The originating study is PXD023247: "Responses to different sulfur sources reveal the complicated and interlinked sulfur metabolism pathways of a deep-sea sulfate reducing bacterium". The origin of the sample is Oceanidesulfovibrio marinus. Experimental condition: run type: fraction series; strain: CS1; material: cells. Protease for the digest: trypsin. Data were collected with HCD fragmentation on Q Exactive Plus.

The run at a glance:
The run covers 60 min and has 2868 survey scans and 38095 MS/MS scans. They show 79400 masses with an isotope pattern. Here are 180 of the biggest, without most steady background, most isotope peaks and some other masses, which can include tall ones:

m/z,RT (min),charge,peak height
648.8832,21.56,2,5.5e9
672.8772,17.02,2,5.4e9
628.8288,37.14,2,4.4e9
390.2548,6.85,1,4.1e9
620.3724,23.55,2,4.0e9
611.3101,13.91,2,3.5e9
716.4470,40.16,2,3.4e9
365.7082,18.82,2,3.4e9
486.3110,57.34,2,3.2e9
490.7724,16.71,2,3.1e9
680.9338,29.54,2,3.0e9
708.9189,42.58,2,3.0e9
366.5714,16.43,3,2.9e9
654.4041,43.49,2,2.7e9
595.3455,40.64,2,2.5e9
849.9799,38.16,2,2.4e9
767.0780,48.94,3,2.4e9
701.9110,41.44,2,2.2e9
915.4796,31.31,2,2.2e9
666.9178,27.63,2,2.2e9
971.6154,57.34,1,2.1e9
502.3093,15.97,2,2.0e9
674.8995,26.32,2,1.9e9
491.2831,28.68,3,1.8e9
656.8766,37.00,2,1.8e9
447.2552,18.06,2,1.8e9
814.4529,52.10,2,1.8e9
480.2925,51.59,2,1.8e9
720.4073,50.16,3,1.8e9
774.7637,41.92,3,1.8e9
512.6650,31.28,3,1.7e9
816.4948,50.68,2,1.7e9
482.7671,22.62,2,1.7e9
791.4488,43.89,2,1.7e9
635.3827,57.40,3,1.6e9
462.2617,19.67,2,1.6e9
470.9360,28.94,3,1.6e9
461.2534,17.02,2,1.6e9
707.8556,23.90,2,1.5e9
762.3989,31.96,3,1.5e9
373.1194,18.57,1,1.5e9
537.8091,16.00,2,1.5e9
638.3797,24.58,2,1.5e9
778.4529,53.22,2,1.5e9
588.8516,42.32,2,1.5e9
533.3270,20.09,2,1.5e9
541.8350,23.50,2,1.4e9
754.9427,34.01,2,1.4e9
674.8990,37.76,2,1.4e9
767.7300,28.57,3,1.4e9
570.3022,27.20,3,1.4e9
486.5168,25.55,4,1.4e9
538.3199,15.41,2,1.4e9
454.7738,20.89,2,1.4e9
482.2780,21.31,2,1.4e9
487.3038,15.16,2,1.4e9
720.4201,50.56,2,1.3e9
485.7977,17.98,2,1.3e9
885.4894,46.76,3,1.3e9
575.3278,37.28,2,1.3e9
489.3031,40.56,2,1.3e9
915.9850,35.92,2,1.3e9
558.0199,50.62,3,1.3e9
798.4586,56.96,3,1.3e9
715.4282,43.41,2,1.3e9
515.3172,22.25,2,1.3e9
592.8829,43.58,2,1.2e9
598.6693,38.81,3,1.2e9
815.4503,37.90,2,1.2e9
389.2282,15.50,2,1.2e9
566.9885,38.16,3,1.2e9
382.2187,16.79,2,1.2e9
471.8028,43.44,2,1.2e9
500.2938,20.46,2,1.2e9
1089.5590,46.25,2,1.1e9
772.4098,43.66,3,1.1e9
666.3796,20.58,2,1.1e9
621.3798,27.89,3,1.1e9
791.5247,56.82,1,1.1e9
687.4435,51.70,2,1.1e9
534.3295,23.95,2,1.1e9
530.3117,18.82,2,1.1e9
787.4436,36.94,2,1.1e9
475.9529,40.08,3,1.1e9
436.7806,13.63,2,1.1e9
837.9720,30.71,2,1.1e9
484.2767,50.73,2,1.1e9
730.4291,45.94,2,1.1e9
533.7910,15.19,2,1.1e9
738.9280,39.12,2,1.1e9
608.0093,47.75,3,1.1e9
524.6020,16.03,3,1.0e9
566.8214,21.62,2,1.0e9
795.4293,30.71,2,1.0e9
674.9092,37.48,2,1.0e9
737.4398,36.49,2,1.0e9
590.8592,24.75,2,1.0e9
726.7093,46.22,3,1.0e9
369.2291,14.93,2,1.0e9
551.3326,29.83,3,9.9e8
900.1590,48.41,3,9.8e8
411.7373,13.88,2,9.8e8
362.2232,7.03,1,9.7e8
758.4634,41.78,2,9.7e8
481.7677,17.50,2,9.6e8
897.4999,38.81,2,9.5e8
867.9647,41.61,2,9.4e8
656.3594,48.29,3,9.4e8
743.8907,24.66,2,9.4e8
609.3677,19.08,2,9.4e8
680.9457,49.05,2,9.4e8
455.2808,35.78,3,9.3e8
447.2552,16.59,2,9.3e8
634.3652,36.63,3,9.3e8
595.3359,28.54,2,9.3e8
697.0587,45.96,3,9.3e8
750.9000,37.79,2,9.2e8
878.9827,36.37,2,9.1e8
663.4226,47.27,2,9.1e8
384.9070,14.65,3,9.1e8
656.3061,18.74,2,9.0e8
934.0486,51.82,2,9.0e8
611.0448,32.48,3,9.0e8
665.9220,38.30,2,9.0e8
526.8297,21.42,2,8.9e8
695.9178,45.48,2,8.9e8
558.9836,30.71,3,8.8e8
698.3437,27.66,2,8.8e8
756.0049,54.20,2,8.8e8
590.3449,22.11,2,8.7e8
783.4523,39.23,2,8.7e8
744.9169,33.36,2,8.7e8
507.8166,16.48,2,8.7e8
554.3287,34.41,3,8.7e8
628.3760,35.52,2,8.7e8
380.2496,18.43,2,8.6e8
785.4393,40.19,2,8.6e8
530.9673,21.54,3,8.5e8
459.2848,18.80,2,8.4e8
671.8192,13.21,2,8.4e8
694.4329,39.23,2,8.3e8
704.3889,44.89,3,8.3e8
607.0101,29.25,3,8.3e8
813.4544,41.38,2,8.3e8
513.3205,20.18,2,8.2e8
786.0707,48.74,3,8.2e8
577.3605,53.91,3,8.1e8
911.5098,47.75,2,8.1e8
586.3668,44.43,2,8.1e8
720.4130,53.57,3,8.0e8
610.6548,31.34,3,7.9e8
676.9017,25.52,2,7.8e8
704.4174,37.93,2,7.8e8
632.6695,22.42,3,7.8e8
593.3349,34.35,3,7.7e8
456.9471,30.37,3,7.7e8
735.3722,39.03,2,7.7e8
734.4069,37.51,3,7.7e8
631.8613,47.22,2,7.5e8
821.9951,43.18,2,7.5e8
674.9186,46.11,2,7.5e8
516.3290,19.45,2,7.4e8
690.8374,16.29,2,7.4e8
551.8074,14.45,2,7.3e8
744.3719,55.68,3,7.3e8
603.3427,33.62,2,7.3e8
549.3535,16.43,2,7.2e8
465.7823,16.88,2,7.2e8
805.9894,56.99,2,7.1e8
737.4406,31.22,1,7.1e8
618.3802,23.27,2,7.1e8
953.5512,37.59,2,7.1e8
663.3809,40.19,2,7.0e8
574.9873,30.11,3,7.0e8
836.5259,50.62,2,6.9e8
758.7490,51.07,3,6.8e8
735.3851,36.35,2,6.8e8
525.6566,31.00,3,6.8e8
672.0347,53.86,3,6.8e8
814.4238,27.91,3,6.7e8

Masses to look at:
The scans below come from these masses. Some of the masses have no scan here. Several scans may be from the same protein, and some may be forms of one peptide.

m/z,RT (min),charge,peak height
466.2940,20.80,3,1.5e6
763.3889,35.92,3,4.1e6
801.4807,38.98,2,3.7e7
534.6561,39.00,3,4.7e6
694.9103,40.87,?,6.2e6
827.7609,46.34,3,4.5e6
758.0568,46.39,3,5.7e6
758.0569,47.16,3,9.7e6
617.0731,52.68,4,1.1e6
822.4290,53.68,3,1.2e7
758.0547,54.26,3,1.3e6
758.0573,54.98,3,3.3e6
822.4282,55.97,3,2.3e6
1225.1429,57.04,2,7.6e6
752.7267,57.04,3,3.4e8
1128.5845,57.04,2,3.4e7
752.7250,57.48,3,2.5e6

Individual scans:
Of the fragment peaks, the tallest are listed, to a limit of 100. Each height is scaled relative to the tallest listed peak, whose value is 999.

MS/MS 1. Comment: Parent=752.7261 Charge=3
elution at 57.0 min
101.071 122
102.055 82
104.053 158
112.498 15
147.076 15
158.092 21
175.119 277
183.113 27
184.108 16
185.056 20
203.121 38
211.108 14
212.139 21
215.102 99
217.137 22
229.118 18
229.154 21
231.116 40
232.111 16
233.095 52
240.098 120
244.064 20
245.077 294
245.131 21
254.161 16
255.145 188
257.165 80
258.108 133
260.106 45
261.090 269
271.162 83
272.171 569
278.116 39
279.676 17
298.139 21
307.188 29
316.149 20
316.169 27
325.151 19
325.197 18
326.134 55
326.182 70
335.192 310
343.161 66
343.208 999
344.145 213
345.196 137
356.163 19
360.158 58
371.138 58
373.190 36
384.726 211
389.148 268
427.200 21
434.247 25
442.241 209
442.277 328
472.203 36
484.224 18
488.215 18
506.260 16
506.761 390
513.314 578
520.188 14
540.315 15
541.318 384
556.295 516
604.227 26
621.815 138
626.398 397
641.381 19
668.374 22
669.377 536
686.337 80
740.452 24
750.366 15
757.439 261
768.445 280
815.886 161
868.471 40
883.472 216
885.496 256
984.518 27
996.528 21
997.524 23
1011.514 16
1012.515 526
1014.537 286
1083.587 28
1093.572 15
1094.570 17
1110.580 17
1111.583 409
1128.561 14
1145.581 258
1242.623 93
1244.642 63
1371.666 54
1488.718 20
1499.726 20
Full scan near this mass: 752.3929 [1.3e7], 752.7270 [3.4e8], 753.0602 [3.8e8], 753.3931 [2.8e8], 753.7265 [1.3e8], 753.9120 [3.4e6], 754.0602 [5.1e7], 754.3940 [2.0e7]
Peak identities: 175.12 y1 +R; 272.17 y2 +P; 343.21 y3 +A; 442.28 y4 +V; 513.31 y5 +A; 626.40 y6 +L; 757.44 y7 +M; 885.50 y8 +Q; 1014.54 y9 +E; 1145.58 y10 +M; 1244.64 y11 +V; 1488.72 y13 +DE; 345.20 b1 +[TMT6plex]-D; 541.32 b3 +PV; 669.38 b4 +Q; 768.45 b5 +V; 883.47 b6 +D; 1012.52 b7 +E; 1111.58 b8 +V; 1242.62 b9 +M; 1371.67 b10 +E; 1499.73 b11 +Q; 158.09 y1-NH3; 254.16 y2-H2O; 255.15 y2-NH3; 325.20 y3-H2O; 326.18 y3-NH3; 868.47 y8-NH3; 996.53 y9-H2O; 1128.56 y10-NH3; 1093.57 b8-H2O; 641.38 a4; 740.45 a5; 984.52 a7; 1083.59 a8; 203.12 int VM-CO; 211.11 int EV-H2O; 215.10 int VD; 217.14 int ML-CO; 229.12 int EV; 231.12 int VM; 232.11 int QM-CO; 233.10 int ME-CO; 240.10 int EQ-H2O; 245.08 int DE; 245.13 int ML; 258.11 int EQ; 260.11 int QM; 261.09 int ME; 316.17 int MLA; 326.13 int VDE-H2O; 343.16 int QVD; 344.15 int VDE; 360.16 int EVM; 371.14 int MEQ-H2O; 373.19 int QML; 389.15 int MEQ; 472.20 int QVDE; 488.22 int VMEQ; 520.19 int MEQM; 101.07 imm(Q); 102.06 imm(E); 104.05 imm(M); 997.52 y9-H2O 13C; 1094.57 b8-H2O 13C
Call: [TMT6plex]-DPVQVDEVMEQMLAVAPR - secure, 99%
From: Adenylosuccinate synthetase (purA, A0ABX6NJT5)

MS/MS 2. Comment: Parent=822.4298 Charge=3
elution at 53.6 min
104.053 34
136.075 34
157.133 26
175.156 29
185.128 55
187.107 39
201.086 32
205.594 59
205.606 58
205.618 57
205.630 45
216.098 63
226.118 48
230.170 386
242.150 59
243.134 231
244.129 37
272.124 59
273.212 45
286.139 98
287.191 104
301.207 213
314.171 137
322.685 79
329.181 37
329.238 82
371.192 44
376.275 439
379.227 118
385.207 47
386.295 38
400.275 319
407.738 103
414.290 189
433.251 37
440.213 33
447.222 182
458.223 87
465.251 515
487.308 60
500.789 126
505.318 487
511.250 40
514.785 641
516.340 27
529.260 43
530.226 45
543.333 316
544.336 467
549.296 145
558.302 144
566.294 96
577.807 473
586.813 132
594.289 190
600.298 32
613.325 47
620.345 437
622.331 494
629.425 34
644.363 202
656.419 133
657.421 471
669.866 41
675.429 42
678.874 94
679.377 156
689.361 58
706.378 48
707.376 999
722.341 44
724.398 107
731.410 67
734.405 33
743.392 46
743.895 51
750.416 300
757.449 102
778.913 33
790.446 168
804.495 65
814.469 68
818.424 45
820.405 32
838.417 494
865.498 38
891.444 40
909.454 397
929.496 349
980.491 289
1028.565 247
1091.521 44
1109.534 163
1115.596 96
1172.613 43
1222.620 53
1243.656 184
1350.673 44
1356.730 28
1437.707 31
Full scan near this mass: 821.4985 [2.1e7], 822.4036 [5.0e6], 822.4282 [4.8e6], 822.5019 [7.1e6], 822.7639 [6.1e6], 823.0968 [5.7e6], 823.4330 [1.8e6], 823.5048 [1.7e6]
Peak identities: 376.28 y1 +K[TMT6plex]; 505.32 y2 +E; 620.35 y3 +D; 707.38 y4 +S; 838.42 y5 +M; 909.45 y6 +A; 980.49 y7 +A; 1109.53 y8 +E; 1222.62 y9 +L; 1350.67 y11 +GA; 1437.71 y12 +S; 329.24 b1 +[TMT6plex]-V; 400.28 b2 +A; 644.36 b4 +PM[Oxidation]; 757.45 b5 +L; 814.47 b6 +G; 929.50 b7 +D; 1028.57 b8 +V; 1115.60 b9 +S; 1172.61 b10 +G; 1243.66 b11 +A; 1356.73 b12 +L; 487.31 y2-H2O; 689.36 y4-H2O; 820.41 y5-H2O; 891.44 y6-H2O; 1091.52 y8-H2O; 865.50 b7-CH4SO; 216.10 int SGA; 226.12 int VSG-H2O; 242.15 int GAL; 244.13 int VSG; 272.12 int GDV; 286.14 int LGD; 314.17 int ALE; 329.18 int SGAL; 371.19 int GALE; 385.21 int LGDV; 530.23 int PM[Oxidation]LGD; 104.05 imm(M); 230.17 tag ion
Call: [TMT6plex]-VAPM[Oxidation]LGDVSGALEAAMSDEK[TMT6plex] - secure, 99%
From: Adenylosuccinate synthetase (purA, A0ABX6NJT5)

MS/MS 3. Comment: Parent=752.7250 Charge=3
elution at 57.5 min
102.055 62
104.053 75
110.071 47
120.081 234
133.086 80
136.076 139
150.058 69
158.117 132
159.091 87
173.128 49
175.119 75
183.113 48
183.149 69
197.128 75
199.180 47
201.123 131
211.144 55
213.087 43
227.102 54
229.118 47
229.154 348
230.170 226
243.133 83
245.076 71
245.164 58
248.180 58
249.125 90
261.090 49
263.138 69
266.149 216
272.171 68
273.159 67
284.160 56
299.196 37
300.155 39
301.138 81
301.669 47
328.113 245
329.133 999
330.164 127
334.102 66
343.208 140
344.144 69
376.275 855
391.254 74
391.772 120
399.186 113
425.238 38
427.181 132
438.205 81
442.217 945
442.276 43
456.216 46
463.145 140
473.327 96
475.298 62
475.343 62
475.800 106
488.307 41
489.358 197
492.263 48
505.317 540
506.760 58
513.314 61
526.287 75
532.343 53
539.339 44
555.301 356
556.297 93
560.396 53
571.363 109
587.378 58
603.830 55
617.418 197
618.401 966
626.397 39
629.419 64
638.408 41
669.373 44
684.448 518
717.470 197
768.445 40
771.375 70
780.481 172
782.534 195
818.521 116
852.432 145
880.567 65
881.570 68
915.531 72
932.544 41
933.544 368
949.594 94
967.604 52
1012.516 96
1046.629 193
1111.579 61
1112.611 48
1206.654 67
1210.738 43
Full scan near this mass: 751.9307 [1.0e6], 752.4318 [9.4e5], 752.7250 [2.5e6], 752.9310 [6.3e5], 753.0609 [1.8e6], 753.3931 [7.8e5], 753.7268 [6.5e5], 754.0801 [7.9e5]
The same precursor as scan 1 and at about the same time. Shared peaks include that scan's b7, b8, y1, y2, y3, y4, y5 and y6.
Peak identities: 175.12 y1 +R; 272.17 y2 +P; 343.21 y3 +A; 442.28 y4 +V; 513.31 y5 +A; 626.40 y6 +L; 669.37 b4; 768.45 b5 +V; 1012.52 b7 +DE; 1111.58 b8 +V; 102.06 imm(E); 104.05 imm(M); 230.17 tag ion
Call: [TMT6plex]-DPVQVDEVMEQMLAVAPR - probable, 90%
From: Adenylosuccinate synthetase (purA, A0ABX6NJT5)

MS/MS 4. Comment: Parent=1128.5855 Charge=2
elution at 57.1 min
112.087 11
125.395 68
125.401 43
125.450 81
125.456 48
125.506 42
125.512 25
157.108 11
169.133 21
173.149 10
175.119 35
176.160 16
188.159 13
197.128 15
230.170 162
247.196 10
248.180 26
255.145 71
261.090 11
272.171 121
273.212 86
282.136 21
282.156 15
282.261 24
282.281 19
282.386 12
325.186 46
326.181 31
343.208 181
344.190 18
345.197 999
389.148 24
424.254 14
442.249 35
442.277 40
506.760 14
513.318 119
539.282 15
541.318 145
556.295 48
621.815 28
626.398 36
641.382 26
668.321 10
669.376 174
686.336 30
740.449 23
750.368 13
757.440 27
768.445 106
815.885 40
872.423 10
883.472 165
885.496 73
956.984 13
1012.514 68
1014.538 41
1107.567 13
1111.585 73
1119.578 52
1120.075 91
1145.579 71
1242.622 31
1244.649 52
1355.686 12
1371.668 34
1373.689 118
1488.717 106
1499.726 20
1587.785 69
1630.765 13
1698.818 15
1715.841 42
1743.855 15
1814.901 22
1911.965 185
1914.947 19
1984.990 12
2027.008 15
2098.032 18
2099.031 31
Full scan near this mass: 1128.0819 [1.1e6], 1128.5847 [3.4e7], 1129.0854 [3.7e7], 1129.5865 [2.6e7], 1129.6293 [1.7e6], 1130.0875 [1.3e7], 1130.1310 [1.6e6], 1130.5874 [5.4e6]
Same neutral mass as scan 1, in a different charge state and at about the same time. Recurring here: that scan's y5, y6, y7, y8, y9, y10, y11 and y13.
Peak identities: 175.12 y1 +R; 272.17 y2 +P; 343.21 y3 +A; 442.28 y4 +V; 513.32 y5 +A; 626.40 y6 +L; 757.44 y7 +M; 885.50 y8 +Q; 1014.54 y9 +E; 1145.58 y10 +M; 1244.65 y11 +V; 1373.69 y12 +E; 1488.72 y13 +D; 1587.79 y14 +V; 1715.84 y15 +Q; 1911.97 y17 +PV; 345.20 b1 +[TMT6plex]-D; 442.25 b2 +P; 541.32 b3 +V; 669.38 b4 +Q; 768.45 b5 +V; 883.47 b6 +D; 1012.51 b7 +E; 1111.59 b8 +V; 1242.62 b9 +M; 1371.67 b10 +E; 1499.73 b11 +Q; 1630.77 b12 +M; 1743.86 b13 +L; 1814.90 b14 +A; 1984.99 b16 +VA; 157.11 y1-H2O; 255.15 y2-NH3; 326.18 y3-NH3; 1355.69 y12-H2O; 1698.82 y15-NH3; 641.38 a4; 740.45 a5; 1119.58 prec-H2O++; 1120.08 prec-NH3++; 169.13 int PV-CO; 197.13 int PV; 261.09 int ME; 325.19 int PVQ; 389.15 int MEQ; 424.25 int PVQV; 539.28 int PVQVD; 668.32 int PVQVDE; 112.09 imm(R-NH3); 230.17 tag ion
Call: [TMT6plex]-DPVQVDEVMEQMLAVAPR - secure, 99%
From: Adenylosuccinate synthetase (purA, A0ABX6NJT5)

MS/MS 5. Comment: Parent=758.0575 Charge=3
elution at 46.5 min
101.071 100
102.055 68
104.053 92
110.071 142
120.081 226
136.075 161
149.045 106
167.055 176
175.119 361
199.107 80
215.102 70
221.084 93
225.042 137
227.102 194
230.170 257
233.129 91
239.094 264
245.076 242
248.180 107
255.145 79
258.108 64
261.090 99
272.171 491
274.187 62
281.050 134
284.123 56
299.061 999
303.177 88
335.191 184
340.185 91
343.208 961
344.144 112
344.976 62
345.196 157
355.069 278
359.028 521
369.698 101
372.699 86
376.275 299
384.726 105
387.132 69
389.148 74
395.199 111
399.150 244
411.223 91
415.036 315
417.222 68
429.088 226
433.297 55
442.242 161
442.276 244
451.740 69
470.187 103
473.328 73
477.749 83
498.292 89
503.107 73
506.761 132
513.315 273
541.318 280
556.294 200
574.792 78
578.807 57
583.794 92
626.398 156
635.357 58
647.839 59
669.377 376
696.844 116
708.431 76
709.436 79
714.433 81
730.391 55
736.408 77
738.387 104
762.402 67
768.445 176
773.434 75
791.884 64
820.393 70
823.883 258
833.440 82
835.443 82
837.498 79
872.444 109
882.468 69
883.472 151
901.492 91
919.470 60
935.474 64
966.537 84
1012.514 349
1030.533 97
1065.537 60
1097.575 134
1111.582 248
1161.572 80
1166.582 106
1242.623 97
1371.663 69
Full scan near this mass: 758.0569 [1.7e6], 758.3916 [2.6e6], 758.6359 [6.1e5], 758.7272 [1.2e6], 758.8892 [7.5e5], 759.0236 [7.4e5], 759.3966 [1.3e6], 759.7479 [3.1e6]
Relative to scan 1, the neutral mass is about 15.99 Da heavier. The peaks in common include scan 1's b9, b10, y1, y2, y3, y4, y5 and y6. Shifted by that mass: that scan's y7 to 773.43, y8 to 901.49, y9 to 1030.53, y10 to 1161.57.
Peak identities: 175.12 y1 +R; 272.17 y2 +P; 343.21 y3 +A; 442.28 y4 +V; 513.32 y5 +A; 626.40 y6 +L; 773.43 y7 +M[Oxidation]; 901.49 y8 +Q; 1030.53 y9 +E; 1161.57 y10 +M; 345.20 b1 +[TMT6plex]-D; 541.32 b3 +PV; 669.38 b4 +Q; 768.45 b5 +V; 883.47 b6 +D; 1012.51 b7 +E; 1111.58 b8 +V; 1242.62 b9 +M; 1371.66 b10 +E; 255.15 y2-NH3; 709.44 y7-CH4SO; 837.50 y8-CH4SO; 966.54 y9-CH4SO; 506.76 y9-H2O++; 1097.58 y10-CH4SO; 344.14 int VDE; 389.15 int MEQ; 101.07 imm(Q); 102.06 imm(E); 104.05 imm(M); 230.17 tag ion
Call: [TMT6plex]-DPVQVDEVMEQM[Oxidation]LAVAPR - secure, 99%
From: Adenylosuccinate synthetase (purA, A0ABX6NJT5)

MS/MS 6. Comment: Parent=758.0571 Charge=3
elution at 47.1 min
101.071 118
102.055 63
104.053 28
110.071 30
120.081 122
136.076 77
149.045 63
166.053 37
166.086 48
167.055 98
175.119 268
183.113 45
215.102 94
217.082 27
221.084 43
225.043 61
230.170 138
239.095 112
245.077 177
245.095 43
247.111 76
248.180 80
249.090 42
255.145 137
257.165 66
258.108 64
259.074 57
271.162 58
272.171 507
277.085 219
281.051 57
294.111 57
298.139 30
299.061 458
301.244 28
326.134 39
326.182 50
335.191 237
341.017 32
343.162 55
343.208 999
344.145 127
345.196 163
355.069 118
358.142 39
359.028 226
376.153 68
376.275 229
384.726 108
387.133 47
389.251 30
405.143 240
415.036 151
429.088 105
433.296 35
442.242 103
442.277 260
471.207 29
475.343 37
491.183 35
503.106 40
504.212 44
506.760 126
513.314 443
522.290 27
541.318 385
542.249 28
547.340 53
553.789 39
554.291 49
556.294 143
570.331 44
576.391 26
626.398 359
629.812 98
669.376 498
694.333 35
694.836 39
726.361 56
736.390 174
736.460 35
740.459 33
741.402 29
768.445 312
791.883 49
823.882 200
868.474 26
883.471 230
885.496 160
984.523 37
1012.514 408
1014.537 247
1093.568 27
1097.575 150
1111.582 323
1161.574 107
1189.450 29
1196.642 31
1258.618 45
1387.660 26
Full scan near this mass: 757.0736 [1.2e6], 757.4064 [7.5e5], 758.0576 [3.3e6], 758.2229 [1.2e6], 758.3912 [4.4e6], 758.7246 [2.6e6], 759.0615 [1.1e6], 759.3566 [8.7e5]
The same precursor as scan 5. A modification may sit on another residue here, which would move the fragments between the two sites. Recurring here: scan 5's b8, y1, y2, y3, y4, y5, y6 and y10.
Peak identities: 175.12 y1 +R; 272.17 y2 +P; 343.21 y3 +A; 442.28 y4 +V; 513.31 y5 +A; 626.40 y6 +L; 885.50 y8 +QM; 1014.54 y9 +E; 1161.57 y10 +M[Oxidation]; 345.20 b1 +[TMT6plex]-D; 541.32 b3 +PV; 669.38 b4 +Q; 768.45 b5 +V; 883.47 b6 +D; 1012.51 b7 +E; 1111.58 b8 +V; 1258.62 b9 +M[Oxidation]; 1387.66 b10 +E; 255.15 y2-NH3; 326.18 y3-NH3; 868.47 y8-NH3; 1097.58 y10-CH4SO; 1196.64 y11-CH4SO; 1093.57 b8-H2O; 984.52 a7; 215.10 int VD; 217.08 int DE-CO; 245.08 int DE; 247.11 int VM[Oxidation]; 249.09 int M[Oxidation]E-CO; 258.11 int EQ; 259.07 int M[Oxidation]E-H2O; 277.09 int M[Oxidation]E; 326.13 int VDE-H2O; 343.16 int QVD; 344.15 int VDE; 358.14 int EVM[Oxidation]-H2O; 376.15 int EVM[Oxidation]; 387.13 int M[Oxidation]EQ-H2O; 405.14 int M[Oxidation]EQ; 491.18 int DEVM[Oxidation]; 504.21 int VM[Oxidation]EQ; 101.07 imm(Q); 102.06 imm(E); 104.05 imm(M); 230.17 tag ion
Call: [TMT6plex]-DPVQVDEVM[Oxidation]EQMLAVAPR - secure, 99%
From: Adenylosuccinate synthetase (purA, A0ABX6NJT5)

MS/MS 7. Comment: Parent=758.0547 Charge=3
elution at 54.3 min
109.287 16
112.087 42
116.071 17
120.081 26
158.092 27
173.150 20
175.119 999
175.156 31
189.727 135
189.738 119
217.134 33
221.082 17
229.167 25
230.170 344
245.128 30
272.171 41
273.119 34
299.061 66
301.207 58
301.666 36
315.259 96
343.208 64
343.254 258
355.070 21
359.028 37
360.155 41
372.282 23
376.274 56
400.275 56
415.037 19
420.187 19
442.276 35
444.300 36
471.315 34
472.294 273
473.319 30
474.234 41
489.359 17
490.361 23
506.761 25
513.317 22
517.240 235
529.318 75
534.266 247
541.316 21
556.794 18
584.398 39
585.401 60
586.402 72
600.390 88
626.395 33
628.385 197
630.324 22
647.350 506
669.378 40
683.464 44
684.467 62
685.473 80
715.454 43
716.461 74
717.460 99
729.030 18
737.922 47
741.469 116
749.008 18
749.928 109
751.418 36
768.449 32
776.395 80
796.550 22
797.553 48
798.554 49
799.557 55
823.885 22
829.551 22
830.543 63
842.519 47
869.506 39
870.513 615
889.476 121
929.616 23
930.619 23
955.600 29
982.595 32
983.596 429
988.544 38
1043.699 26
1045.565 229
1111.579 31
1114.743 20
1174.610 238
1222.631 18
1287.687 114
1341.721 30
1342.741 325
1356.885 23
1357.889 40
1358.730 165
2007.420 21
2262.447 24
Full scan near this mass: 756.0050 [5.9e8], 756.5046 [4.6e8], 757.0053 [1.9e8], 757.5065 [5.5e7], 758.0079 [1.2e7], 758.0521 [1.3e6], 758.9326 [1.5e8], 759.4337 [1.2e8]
The same precursor as scan 6, but 7 min later. A modification may sit on another residue here, which would move the fragments between the two sites. The peaks in common include that scan's b5, b8, y1, y2, y3, y4, y5 and y6.
Peak identities: 175.12 y1 +R; 272.17 y2 +P; 343.21 y3 +A; 442.28 y4 +V; 513.32 y5 +A; 626.40 y6 +L; 541.32 b3 +[TMT6plex]-DPV; 669.38 b4 +Q; 768.45 b5 +V; 1111.58 b8 +DEV; 158.09 y1-NH3; 506.76 y9-H2O++; 751.42 b5-NH3; 112.09 imm(R-NH3); 230.17 tag ion
Call: [TMT6plex]-DPVQVDEVMEQM[Oxidation]LAVAPR - uncertain, 50% or [TMT6plex]-DPVQVDEVM[Oxidation]EQMLAVAPR - uncertain, 50%
Localization is not certain.
From: Adenylosuccinate synthetase (purA, A0ABX6NJT5)
Probable co-eluting peptide: [TMT6plex]-LEGVLEIPFDR (2+, m/z 758.93): 472.29 b2; 529.32 b3; 534.27 y4; 628.39 b4; 647.35 y5; 741.47 b5; 776.40 y6; 870.51 b6; 889.48 y7; 983.60 b7; 988.54 y8; 1045.57 y9; 1174.61 y10; 1342.74 b10

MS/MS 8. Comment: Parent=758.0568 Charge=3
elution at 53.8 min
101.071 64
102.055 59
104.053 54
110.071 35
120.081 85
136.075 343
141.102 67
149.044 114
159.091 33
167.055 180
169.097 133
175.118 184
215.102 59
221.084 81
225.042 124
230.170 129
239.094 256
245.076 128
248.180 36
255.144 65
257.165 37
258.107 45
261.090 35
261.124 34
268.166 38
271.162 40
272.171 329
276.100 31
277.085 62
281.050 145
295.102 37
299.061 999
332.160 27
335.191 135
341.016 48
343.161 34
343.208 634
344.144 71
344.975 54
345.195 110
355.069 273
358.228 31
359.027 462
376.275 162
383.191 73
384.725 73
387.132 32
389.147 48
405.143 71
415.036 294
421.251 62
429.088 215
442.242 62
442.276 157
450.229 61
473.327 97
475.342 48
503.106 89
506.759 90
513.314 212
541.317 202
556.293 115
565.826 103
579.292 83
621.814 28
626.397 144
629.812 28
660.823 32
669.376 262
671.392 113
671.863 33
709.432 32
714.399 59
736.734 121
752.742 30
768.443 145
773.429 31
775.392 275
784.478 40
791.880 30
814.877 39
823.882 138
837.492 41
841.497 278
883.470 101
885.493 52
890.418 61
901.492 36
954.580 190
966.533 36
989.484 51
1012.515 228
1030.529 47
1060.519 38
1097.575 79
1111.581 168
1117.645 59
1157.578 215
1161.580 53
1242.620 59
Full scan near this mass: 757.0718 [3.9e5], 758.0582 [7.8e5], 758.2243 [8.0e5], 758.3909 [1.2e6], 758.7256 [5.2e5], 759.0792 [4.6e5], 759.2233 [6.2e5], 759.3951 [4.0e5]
Same precursor as scan 6, but 7 min later. A modification may sit on another residue here, which would move the fragments between the two sites. The peaks in common include that scan's b8, y1, y2, y3, y4, y5, y6 and y10.
Peak identities: 175.12 y1 +R; 272.17 y2 +P; 343.21 y3 +A; 442.28 y4 +V; 513.31 y5 +A; 626.40 y6 +L; 773.43 y7 +M[Oxidation]; 901.49 y8 +Q; 1030.53 y9 +E; 1161.58 y10 +M; 345.20 b1 +[TMT6plex]-D; 541.32 b3 +PV; 669.38 b4 +Q; 768.44 b5 +V; 883.47 b6 +D; 1012.52 b7 +E; 1111.58 b8 +V; 1242.62 b9 +M; 255.14 y2-NH3; 709.43 y7-CH4SO; 837.49 y8-CH4SO; 966.53 y9-CH4SO; 506.76 y9-H2O++; 1097.58 y10-CH4SO; 621.81 y11-H2O++; 268.17 int VAP; 332.16 int M[Oxidation]LA; 343.16 int QVD; 344.14 int VDE; 387.13 int EQM[Oxidation]-H2O; 389.15 int MEQ; 405.14 int EQM[Oxidation]; 101.07 imm(Q); 102.06 imm(E); 104.05 imm(M); 230.17 tag ion
Call: [TMT6plex]-DPVQVDEVMEQM[Oxidation]LAVAPR - secure, 99%
From: Adenylosuccinate synthetase (purA, A0ABX6NJT5)

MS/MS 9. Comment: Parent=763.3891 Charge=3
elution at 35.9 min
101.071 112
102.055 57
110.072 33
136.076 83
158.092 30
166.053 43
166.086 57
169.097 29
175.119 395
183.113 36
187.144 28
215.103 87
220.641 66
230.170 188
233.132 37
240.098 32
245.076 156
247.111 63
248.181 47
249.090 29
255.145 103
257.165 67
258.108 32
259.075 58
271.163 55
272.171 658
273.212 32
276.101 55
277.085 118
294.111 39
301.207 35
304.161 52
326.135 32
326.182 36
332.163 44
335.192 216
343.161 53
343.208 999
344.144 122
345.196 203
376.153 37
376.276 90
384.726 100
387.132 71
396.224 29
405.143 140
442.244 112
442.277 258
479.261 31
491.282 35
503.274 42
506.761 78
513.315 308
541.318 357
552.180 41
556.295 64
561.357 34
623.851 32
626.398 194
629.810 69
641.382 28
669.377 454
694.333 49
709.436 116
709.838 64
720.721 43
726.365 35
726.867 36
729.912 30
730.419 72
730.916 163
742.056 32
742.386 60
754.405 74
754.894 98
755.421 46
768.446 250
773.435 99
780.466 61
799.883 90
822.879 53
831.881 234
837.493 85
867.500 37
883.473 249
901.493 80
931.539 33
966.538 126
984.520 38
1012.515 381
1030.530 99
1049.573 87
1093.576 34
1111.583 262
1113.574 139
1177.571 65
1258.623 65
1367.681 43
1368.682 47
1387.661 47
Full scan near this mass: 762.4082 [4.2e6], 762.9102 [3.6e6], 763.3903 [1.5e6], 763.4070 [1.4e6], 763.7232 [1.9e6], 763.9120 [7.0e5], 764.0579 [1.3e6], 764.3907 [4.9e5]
Compared with scan 5, this peptide measures about 15.99 Da heavier. The peaks in common include that scan's y2, y3, y4, y5, y6, y7, y8 and y9. Moved by the same mass: that scan's b9 to 1258.62, b10 to 1387.66, y10 to 1177.57.
Peak identities: 175.12 y1 +R; 272.17 y2 +P; 343.21 y3 +A; 442.28 y4 +V; 513.32 y5 +A; 626.40 y6 +L; 773.44 y7 +M[Oxidation]; 901.49 y8 +Q; 1030.53 y9 +E; 1177.57 y10 +M[Oxidation]; 345.20 b1 +[TMT6plex]-D; 541.32 b3 +PV; 669.38 b4 +Q; 768.45 b5 +V; 883.47 b6 +D; 1012.52 b7 +E; 1111.58 b8 +V; 1258.62 b9 +M[Oxidation]; 1387.66 b10 +E; 158.09 y1-NH3; 255.15 y2-NH3; 326.18 y3-NH3; 709.44 y7-CH4SO; 837.49 y8-CH4SO; 966.54 y9-CH4SO; 506.76 y9-H2O++; 1113.57 y10-CH4SO; 694.33 y12-H2O++; 1093.58 b8-H2O; 641.38 a4; 984.52 a7; 742.06 prec-CH4SO+++; 169.10 int AP; 215.10 int VD; 240.10 int EQ-H2O; 245.08 int DE; 247.11 int VM[Oxidation]; 249.09 int M[Oxidation]E-CO; 258.11 int EQ; 259.08 int M[Oxidation]E-H2O; 276.10 int QM[Oxidation]; 277.09 int M[Oxidation]E; 326.14 int VDE-H2O; 332.16 int M[Oxidation]LA; 343.16 int QVD; 344.14 int VDE; 376.15 int EVM[Oxidation]; 387.13 int M[Oxidation]EQ-H2O; 405.14 int M[Oxidation]EQ; 552.18 int M[Oxidation]EQM[Oxidation]; 101.07 imm(Q); 102.06 imm(E); 230.17 tag ion; 742.39 prec-CH4SO+++ 13C
Call: [TMT6plex]-DPVQVDEVM[Oxidation]EQM[Oxidation]LAVAPR - secure, 99%
From: Adenylosuccinate synthetase (purA, A0ABX6NJT5)

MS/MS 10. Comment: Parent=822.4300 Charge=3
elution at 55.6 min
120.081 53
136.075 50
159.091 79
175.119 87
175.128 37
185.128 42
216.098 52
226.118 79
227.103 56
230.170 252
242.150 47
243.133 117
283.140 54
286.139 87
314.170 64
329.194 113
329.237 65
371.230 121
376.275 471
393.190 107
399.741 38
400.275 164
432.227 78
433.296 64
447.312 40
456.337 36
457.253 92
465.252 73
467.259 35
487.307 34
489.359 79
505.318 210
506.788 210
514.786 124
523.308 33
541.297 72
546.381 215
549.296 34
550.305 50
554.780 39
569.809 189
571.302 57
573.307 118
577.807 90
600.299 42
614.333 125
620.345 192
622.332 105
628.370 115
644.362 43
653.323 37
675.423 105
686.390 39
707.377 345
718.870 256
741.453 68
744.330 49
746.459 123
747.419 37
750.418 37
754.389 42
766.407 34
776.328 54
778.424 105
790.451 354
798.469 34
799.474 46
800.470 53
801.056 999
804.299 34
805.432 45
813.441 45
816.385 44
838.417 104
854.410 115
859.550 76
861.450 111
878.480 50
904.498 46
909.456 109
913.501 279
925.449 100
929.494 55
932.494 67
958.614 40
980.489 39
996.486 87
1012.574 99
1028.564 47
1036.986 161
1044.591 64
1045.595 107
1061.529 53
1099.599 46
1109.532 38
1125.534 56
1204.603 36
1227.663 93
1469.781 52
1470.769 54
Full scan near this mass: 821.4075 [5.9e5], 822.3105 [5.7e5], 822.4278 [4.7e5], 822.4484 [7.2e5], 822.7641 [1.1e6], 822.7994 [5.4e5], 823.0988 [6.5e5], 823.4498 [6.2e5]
The same precursor as scan 2, but 2 min later. A modification may sit on another residue here, which would move the fragments between the two sites. The peaks in common include that scan's b1, b2, y1, y2, y3 and y4.
Peak identities: 376.28 y1 +K[TMT6plex]; 505.32 y2 +E; 620.35 y3 +D; 707.38 y4 +S; 854.41 y5 +M[Oxidation]; 925.45 y6 +A; 996.49 y7 +A; 1125.53 y8 +E; 329.24 b1 +[TMT6plex]-V; 400.28 b2 +A; 628.37 b4 +PM; 741.45 b5 +L; 798.47 b6 +G; 913.50 b7 +D; 1012.57 b8 +V; 1099.60 b9 +S; 1227.66 b11 +GA; 1469.78 b13 +LE; 487.31 y2-H2O; 861.45 y6-CH4SO; 932.49 y7-CH4SO; 1061.53 y8-CH4SO; 216.10 int SGA; 242.15 int GAL; 286.14 int LGD; 314.17 int ALE; 230.17 tag ion
Call: [TMT6plex]-VAPMLGDVSGALEAAM[Oxidation]SDEK[TMT6plex] - secure, 99%
From: Adenylosuccinate synthetase (purA, A0ABX6NJT5)

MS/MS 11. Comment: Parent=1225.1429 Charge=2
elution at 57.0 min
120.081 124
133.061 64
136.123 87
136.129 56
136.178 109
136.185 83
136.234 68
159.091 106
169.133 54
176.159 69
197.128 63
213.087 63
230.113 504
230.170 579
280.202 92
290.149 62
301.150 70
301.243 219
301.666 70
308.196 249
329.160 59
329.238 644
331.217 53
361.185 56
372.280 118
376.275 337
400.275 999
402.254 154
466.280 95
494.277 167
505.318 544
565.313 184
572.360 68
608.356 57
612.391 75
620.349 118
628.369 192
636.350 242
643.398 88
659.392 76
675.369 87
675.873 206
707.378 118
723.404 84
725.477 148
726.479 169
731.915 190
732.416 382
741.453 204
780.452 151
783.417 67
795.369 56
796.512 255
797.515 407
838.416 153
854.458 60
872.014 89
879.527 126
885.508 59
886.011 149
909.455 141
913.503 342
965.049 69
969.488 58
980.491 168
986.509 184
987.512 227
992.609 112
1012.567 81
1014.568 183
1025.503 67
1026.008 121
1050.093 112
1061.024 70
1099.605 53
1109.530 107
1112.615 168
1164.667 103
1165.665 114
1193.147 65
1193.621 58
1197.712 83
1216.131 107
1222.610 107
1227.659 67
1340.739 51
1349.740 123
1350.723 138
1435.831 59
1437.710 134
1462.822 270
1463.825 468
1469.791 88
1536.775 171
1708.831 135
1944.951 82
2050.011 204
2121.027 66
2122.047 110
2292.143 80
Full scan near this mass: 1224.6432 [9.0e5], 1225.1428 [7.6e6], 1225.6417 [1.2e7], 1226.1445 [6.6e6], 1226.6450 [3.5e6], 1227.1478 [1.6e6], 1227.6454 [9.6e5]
Relative to scan 2, this peptide measures about 16.00 Da lighter. Recurring here: scan 2's y3, y4, y5, y6, y7, y8, y9 and y12. Shifted by that mass: that scan's b4 to 628.37, b5 to 741.45, b7 to 913.50, b8 to 1012.57, b9 to 1099.61.
Peak identities: 376.28 y1 +K[TMT6plex]; 505.32 y2 +E; 620.35 y3 +D; 707.38 y4 +S; 838.42 y5 +M; 909.46 y6 +A; 980.49 y7 +A; 1109.53 y8 +E; 1222.61 y9 +L; 1437.71 y12 +SGA; 1536.78 y13 +V; 1708.83 y15 +GD; 2050.01 y18 +PML; 1025.50 y18++; 2121.03 y19 +A; 1061.02 y19++; 329.24 b1 +[TMT6plex]-V; 400.28 b2 +A; 628.37 b4 +PM; 741.45 b5 +L; 913.50 b7 +GD; 1012.57 b8 +V; 1099.61 b9 +S; 1227.66 b11 +GA; 1340.74 b12 +L; 1469.79 b13 +E; 1944.95 b18; 301.24 a1; 372.28 a2; 885.51 a7; 1216.13 prec-H2O++; 230.17 tag ion; 1026.01 y18++ 13C; 2122.05 y19 13C
Call: [TMT6plex]-VAPMLGDVSGALEAAMSDEK[TMT6plex] - secure, 99%
From: Adenylosuccinate synthetase (purA, A0ABX6NJT5)

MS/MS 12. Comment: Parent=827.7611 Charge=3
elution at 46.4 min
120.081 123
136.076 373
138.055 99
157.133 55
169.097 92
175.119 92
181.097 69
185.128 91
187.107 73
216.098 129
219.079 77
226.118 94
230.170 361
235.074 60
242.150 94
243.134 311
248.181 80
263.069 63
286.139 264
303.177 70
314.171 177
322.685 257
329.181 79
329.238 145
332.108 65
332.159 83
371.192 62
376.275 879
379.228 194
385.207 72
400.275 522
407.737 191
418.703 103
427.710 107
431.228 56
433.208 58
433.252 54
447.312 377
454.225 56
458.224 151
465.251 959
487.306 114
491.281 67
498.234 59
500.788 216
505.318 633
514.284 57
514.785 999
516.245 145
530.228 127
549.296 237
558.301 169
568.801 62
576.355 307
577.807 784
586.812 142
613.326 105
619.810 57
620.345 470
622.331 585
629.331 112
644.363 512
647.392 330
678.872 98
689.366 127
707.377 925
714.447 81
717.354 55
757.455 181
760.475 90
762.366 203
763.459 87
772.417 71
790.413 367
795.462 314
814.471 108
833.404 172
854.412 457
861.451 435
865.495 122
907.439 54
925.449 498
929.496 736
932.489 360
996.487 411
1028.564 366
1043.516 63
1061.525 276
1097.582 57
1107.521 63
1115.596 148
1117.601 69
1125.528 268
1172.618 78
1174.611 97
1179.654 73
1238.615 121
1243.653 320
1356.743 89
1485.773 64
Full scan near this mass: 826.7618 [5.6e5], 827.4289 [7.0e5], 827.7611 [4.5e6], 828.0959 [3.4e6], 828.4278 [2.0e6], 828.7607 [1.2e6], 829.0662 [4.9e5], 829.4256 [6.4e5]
Compared with scan 10, the neutral mass is about 15.99 Da heavier. Shared peaks include that scan's y1, y2, y3, y4, y5, y6, y7 and y8. Shifted by that mass: scan 10's b4 to 644.36, b5 to 757.46, b6 to 814.47, b7 to 929.50, b8 to 1028.56.
Peak identities: 376.28 y1 +K[TMT6plex]; 505.32 y2 +E; 620.35 y3 +D; 707.38 y4 +S; 854.41 y5 +M[Oxidation]; 427.71 y5++; 925.45 y6 +A; 996.49 y7 +A; 1125.53 y8 +E; 1238.62 y9 +L; 619.81 y9++; 329.24 b1 +[TMT6plex]-V; 400.28 b2 +A; 644.36 b4 +PM[Oxidation]; 757.46 b5 +L; 814.47 b6 +G; 929.50 b7 +D; 1028.56 b8 +V; 1115.60 b9 +S; 1172.62 b10 +G; 1243.65 b11 +A; 1356.74 b12 +L; 1485.77 b13 +E; 487.31 y2-H2O; 689.37 y4-H2O; 790.41 y5-CH4SO; 418.70 y5-H2O++; 861.45 y6-CH4SO; 907.44 y6-H2O; 454.23 y6-H2O++; 932.49 y7-CH4SO; 1061.53 y8-CH4SO; 1107.52 y8-H2O; 1174.61 y9-CH4SO; 865.50 b7-CH4SO; 1097.58 b9-H2O; 1179.65 b11-CH4SO; 216.10 int SGA; 242.15 int GAL; 286.14 int LGD; 314.17 int ALE; 329.18 int SGAL; 332.11 int SDE; 371.19 int GALE; 385.21 int LGDV; 530.23 int PM[Oxidation]LGD; 230.17 tag ion
Call: [TMT6plex]-VAPM[Oxidation]LGDVSGALEAAM[Oxidation]SDEK[TMT6plex] - secure, 99%
From: Adenylosuccinate synthetase (purA, A0ABX6NJT5)

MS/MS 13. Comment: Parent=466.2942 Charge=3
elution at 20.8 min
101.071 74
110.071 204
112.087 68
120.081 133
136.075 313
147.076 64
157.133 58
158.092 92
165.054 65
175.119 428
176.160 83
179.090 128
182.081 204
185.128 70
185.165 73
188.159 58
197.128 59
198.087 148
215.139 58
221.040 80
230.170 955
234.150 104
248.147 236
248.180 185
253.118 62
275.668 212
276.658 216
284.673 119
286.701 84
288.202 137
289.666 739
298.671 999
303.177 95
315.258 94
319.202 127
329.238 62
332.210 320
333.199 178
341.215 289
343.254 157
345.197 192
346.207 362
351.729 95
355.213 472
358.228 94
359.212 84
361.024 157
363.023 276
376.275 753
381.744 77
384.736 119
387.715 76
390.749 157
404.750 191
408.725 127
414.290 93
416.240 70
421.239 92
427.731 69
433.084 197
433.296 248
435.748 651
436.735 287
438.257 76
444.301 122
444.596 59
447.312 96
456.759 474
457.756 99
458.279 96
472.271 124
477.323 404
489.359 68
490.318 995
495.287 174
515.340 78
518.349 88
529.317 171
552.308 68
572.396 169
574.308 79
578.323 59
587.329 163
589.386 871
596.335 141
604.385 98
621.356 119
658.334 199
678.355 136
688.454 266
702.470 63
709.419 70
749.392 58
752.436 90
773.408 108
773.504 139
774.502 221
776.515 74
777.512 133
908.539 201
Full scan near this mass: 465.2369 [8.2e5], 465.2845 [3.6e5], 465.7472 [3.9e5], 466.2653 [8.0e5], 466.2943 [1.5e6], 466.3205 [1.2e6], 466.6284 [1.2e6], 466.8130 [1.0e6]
Peak identities: 376.28 y1 +K[TMT6plex]; 433.30 y2 +G; 490.32 y3 +G; 589.39 y4 +V; 688.45 y5 +V; 358.23 b2 +[TMT6plex]-AG; 495.29 b3 +H; 248.15 b3++; 596.34 b4 +T; 298.67 b4++; 709.42 b5 +L; 355.21 b5++; 404.75 b6++ +V; 578.32 b4-H2O; 289.67 b4-H2O++; 346.21 b5-H2O++; 110.07 imm(H); 230.17 tag ion
Call: [TMT6plex]-AGHTLVVGGK[TMT6plex] - secure, 99%
From: Adenylosuccinate synthetase (purA, A0ABX6NJT5)

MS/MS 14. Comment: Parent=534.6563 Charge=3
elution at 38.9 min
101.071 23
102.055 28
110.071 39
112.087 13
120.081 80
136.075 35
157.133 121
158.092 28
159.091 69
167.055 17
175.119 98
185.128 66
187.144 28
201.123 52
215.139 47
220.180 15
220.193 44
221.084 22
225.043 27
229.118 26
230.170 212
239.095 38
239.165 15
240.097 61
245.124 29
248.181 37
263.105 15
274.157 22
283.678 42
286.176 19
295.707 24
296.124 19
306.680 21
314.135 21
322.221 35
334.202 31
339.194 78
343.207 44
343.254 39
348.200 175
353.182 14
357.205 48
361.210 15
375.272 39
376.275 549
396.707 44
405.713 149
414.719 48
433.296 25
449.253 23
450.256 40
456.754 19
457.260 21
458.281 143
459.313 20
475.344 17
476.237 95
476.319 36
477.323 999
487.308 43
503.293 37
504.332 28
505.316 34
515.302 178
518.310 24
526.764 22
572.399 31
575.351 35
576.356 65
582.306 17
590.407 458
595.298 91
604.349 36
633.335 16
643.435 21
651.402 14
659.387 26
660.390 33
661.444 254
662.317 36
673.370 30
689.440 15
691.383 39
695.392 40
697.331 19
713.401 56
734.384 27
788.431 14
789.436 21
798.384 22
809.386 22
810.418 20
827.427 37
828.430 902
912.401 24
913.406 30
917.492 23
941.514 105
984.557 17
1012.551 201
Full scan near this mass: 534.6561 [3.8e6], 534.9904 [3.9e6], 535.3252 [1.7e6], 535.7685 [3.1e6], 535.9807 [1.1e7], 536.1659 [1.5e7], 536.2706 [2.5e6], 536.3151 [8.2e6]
Peak identities: 376.28 y1 +K[TMT6plex]; 477.32 y2 +T; 239.17 y2++; 590.41 y3 +I; 295.71 y3++; 661.44 y4 +A; 343.25 b1 +[TMT6plex]-L; 458.28 b2 +N[Deamidated]; 515.30 b3 +G; 713.40 b5 +PT; 828.43 b6 +D; 941.51 b7 +I; 1012.55 b8 +A; 459.31 y2-H2O; 572.40 y3-H2O; 643.44 y4-H2O; 322.22 y4-H2O++; 695.39 b5-H2O; 810.42 b6-H2O; 487.31 a3; 984.56 a8; 157.13 int IA-CO; 185.13 int IA; 187.14 int IT-CO; 201.12 int DI-CO; 215.14 int IT; 229.12 int DI; 286.18 int AIT; 296.12 int PTD-H2O; 314.14 int PTD; 230.17 tag ion
Call: [TMT6plex]-LN[Deamidated]GPTDIAITK[TMT6plex] - secure, 99%
From: Adenylosuccinate synthetase (purA, A0ABX6NJT5)

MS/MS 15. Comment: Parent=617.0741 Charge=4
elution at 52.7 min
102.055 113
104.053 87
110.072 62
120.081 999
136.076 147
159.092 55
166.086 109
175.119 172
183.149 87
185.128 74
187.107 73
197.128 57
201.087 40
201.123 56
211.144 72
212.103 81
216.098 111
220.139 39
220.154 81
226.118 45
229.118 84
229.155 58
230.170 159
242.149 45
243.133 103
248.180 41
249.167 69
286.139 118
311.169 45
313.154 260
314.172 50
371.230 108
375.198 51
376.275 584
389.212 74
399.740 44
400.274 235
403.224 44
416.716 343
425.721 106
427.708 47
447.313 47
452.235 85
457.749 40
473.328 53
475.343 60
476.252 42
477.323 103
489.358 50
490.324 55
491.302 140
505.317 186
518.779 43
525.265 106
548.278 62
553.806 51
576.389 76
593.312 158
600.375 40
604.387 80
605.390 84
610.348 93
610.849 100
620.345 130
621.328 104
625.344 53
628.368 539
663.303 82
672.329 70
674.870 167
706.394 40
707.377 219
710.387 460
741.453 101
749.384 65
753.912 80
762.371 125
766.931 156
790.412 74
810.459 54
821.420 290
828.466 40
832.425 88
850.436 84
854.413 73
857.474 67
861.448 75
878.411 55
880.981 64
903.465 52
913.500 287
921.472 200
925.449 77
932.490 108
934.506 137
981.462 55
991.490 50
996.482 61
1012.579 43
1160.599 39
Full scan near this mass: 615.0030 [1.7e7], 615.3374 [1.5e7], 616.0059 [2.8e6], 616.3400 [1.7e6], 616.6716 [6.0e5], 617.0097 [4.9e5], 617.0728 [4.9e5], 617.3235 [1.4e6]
The same neutral mass as scan 2, at another charge. A modification may sit on another residue here, which would move the fragments between the two sites. Shared peaks include that scan's b2, y1, y2, y3 and y4.
Peak identities: 376.28 y1 +K[TMT6plex]; 505.32 y2 +E; 620.35 y3 +D; 707.38 y4 +S; 854.41 y5 +M[Oxidation]; 427.71 y5++; 925.45 y6 +A; 996.48 y7 +A; 400.27 b2 +[TMT6plex]-VA; 628.37 b4 +PM; 741.45 b5 +L; 913.50 b7 +GD; 790.41 y5-CH4SO; 861.45 y6-CH4SO; 932.49 y7-CH4SO; 600.38 a4; 216.10 int SGA; 242.15 int GAL; 286.14 int LGD; 314.17 int ALE; 102.06 imm(E); 104.05 imm(M); 230.17 tag ion
Call: [TMT6plex]-VAPMLGDVSGALEAAM[Oxidation]SDEK[TMT6plex] - secure, 99%
From: Adenylosuccinate synthetase (purA, A0ABX6NJT5)
Probable co-eluting peptide: [TMT6plex]-FSEIDLLAELERPEHAVLR (4+, m/z 617.34): 175.12 y1; 593.31 b3; 706.39 b4; 821.42 b5; 934.51 b6

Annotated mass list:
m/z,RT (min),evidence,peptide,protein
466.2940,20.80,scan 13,[TMT6plex]-AGHTLVVGGK[TMT6plex],purA
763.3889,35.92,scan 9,[TMT6plex]-DPVQVDEVM[Oxidation]EQM[Oxidation]LAVAPR,purA
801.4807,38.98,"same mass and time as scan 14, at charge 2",[TMT6plex]-LN[Deamidated]GPTDIAITK[TMT6plex],purA
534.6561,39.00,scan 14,[TMT6plex]-LN[Deamidated]GPTDIAITK[TMT6plex],purA
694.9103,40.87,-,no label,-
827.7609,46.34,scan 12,[TMT6plex]-VAPM[Oxidation]LGDVSGALEAAM[Oxidation]SDEK[TMT6plex],purA
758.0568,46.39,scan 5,[TMT6plex]-DPVQVDEVMEQM[Oxidation]LAVAPR,purA
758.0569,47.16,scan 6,[TMT6plex]-DPVQVDEVM[Oxidation]EQMLAVAPR,purA
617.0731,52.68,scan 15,[TMT6plex]-VAPMLGDVSGALEAAM[Oxidation]SDEK[TMT6plex],purA
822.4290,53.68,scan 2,[TMT6plex]-VAPM[Oxidation]LGDVSGALEAAMSDEK[TMT6plex],purA
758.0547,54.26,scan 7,[TMT6plex]-DPVQVDEVMEQM[Oxidation]LAVAPR (site uncertain),purA
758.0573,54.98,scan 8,[TMT6plex]-DPVQVDEVMEQM[Oxidation]LAVAPR,purA
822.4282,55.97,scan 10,[TMT6plex]-VAPMLGDVSGALEAAM[Oxidation]SDEK[TMT6plex],purA
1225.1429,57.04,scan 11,[TMT6plex]-VAPMLGDVSGALEAAMSDEK[TMT6plex],purA
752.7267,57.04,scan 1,[TMT6plex]-DPVQVDEVMEQMLAVAPR,purA
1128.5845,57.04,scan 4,[TMT6plex]-DPVQVDEVMEQMLAVAPR,purA
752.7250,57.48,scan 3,[TMT6plex]-DPVQVDEVMEQMLAVAPR,purA

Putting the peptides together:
- Scans 1, 2, 3, 4, 5, 6, 7, 8, 9, 10, 11, 12, 13, 14 and 15: 4 peptides of Adenylosuccinate synthetase (purA, A0ABX6NJT5). These scans cover residues 39-48, 181-218 and 323-333 of its 427 residues.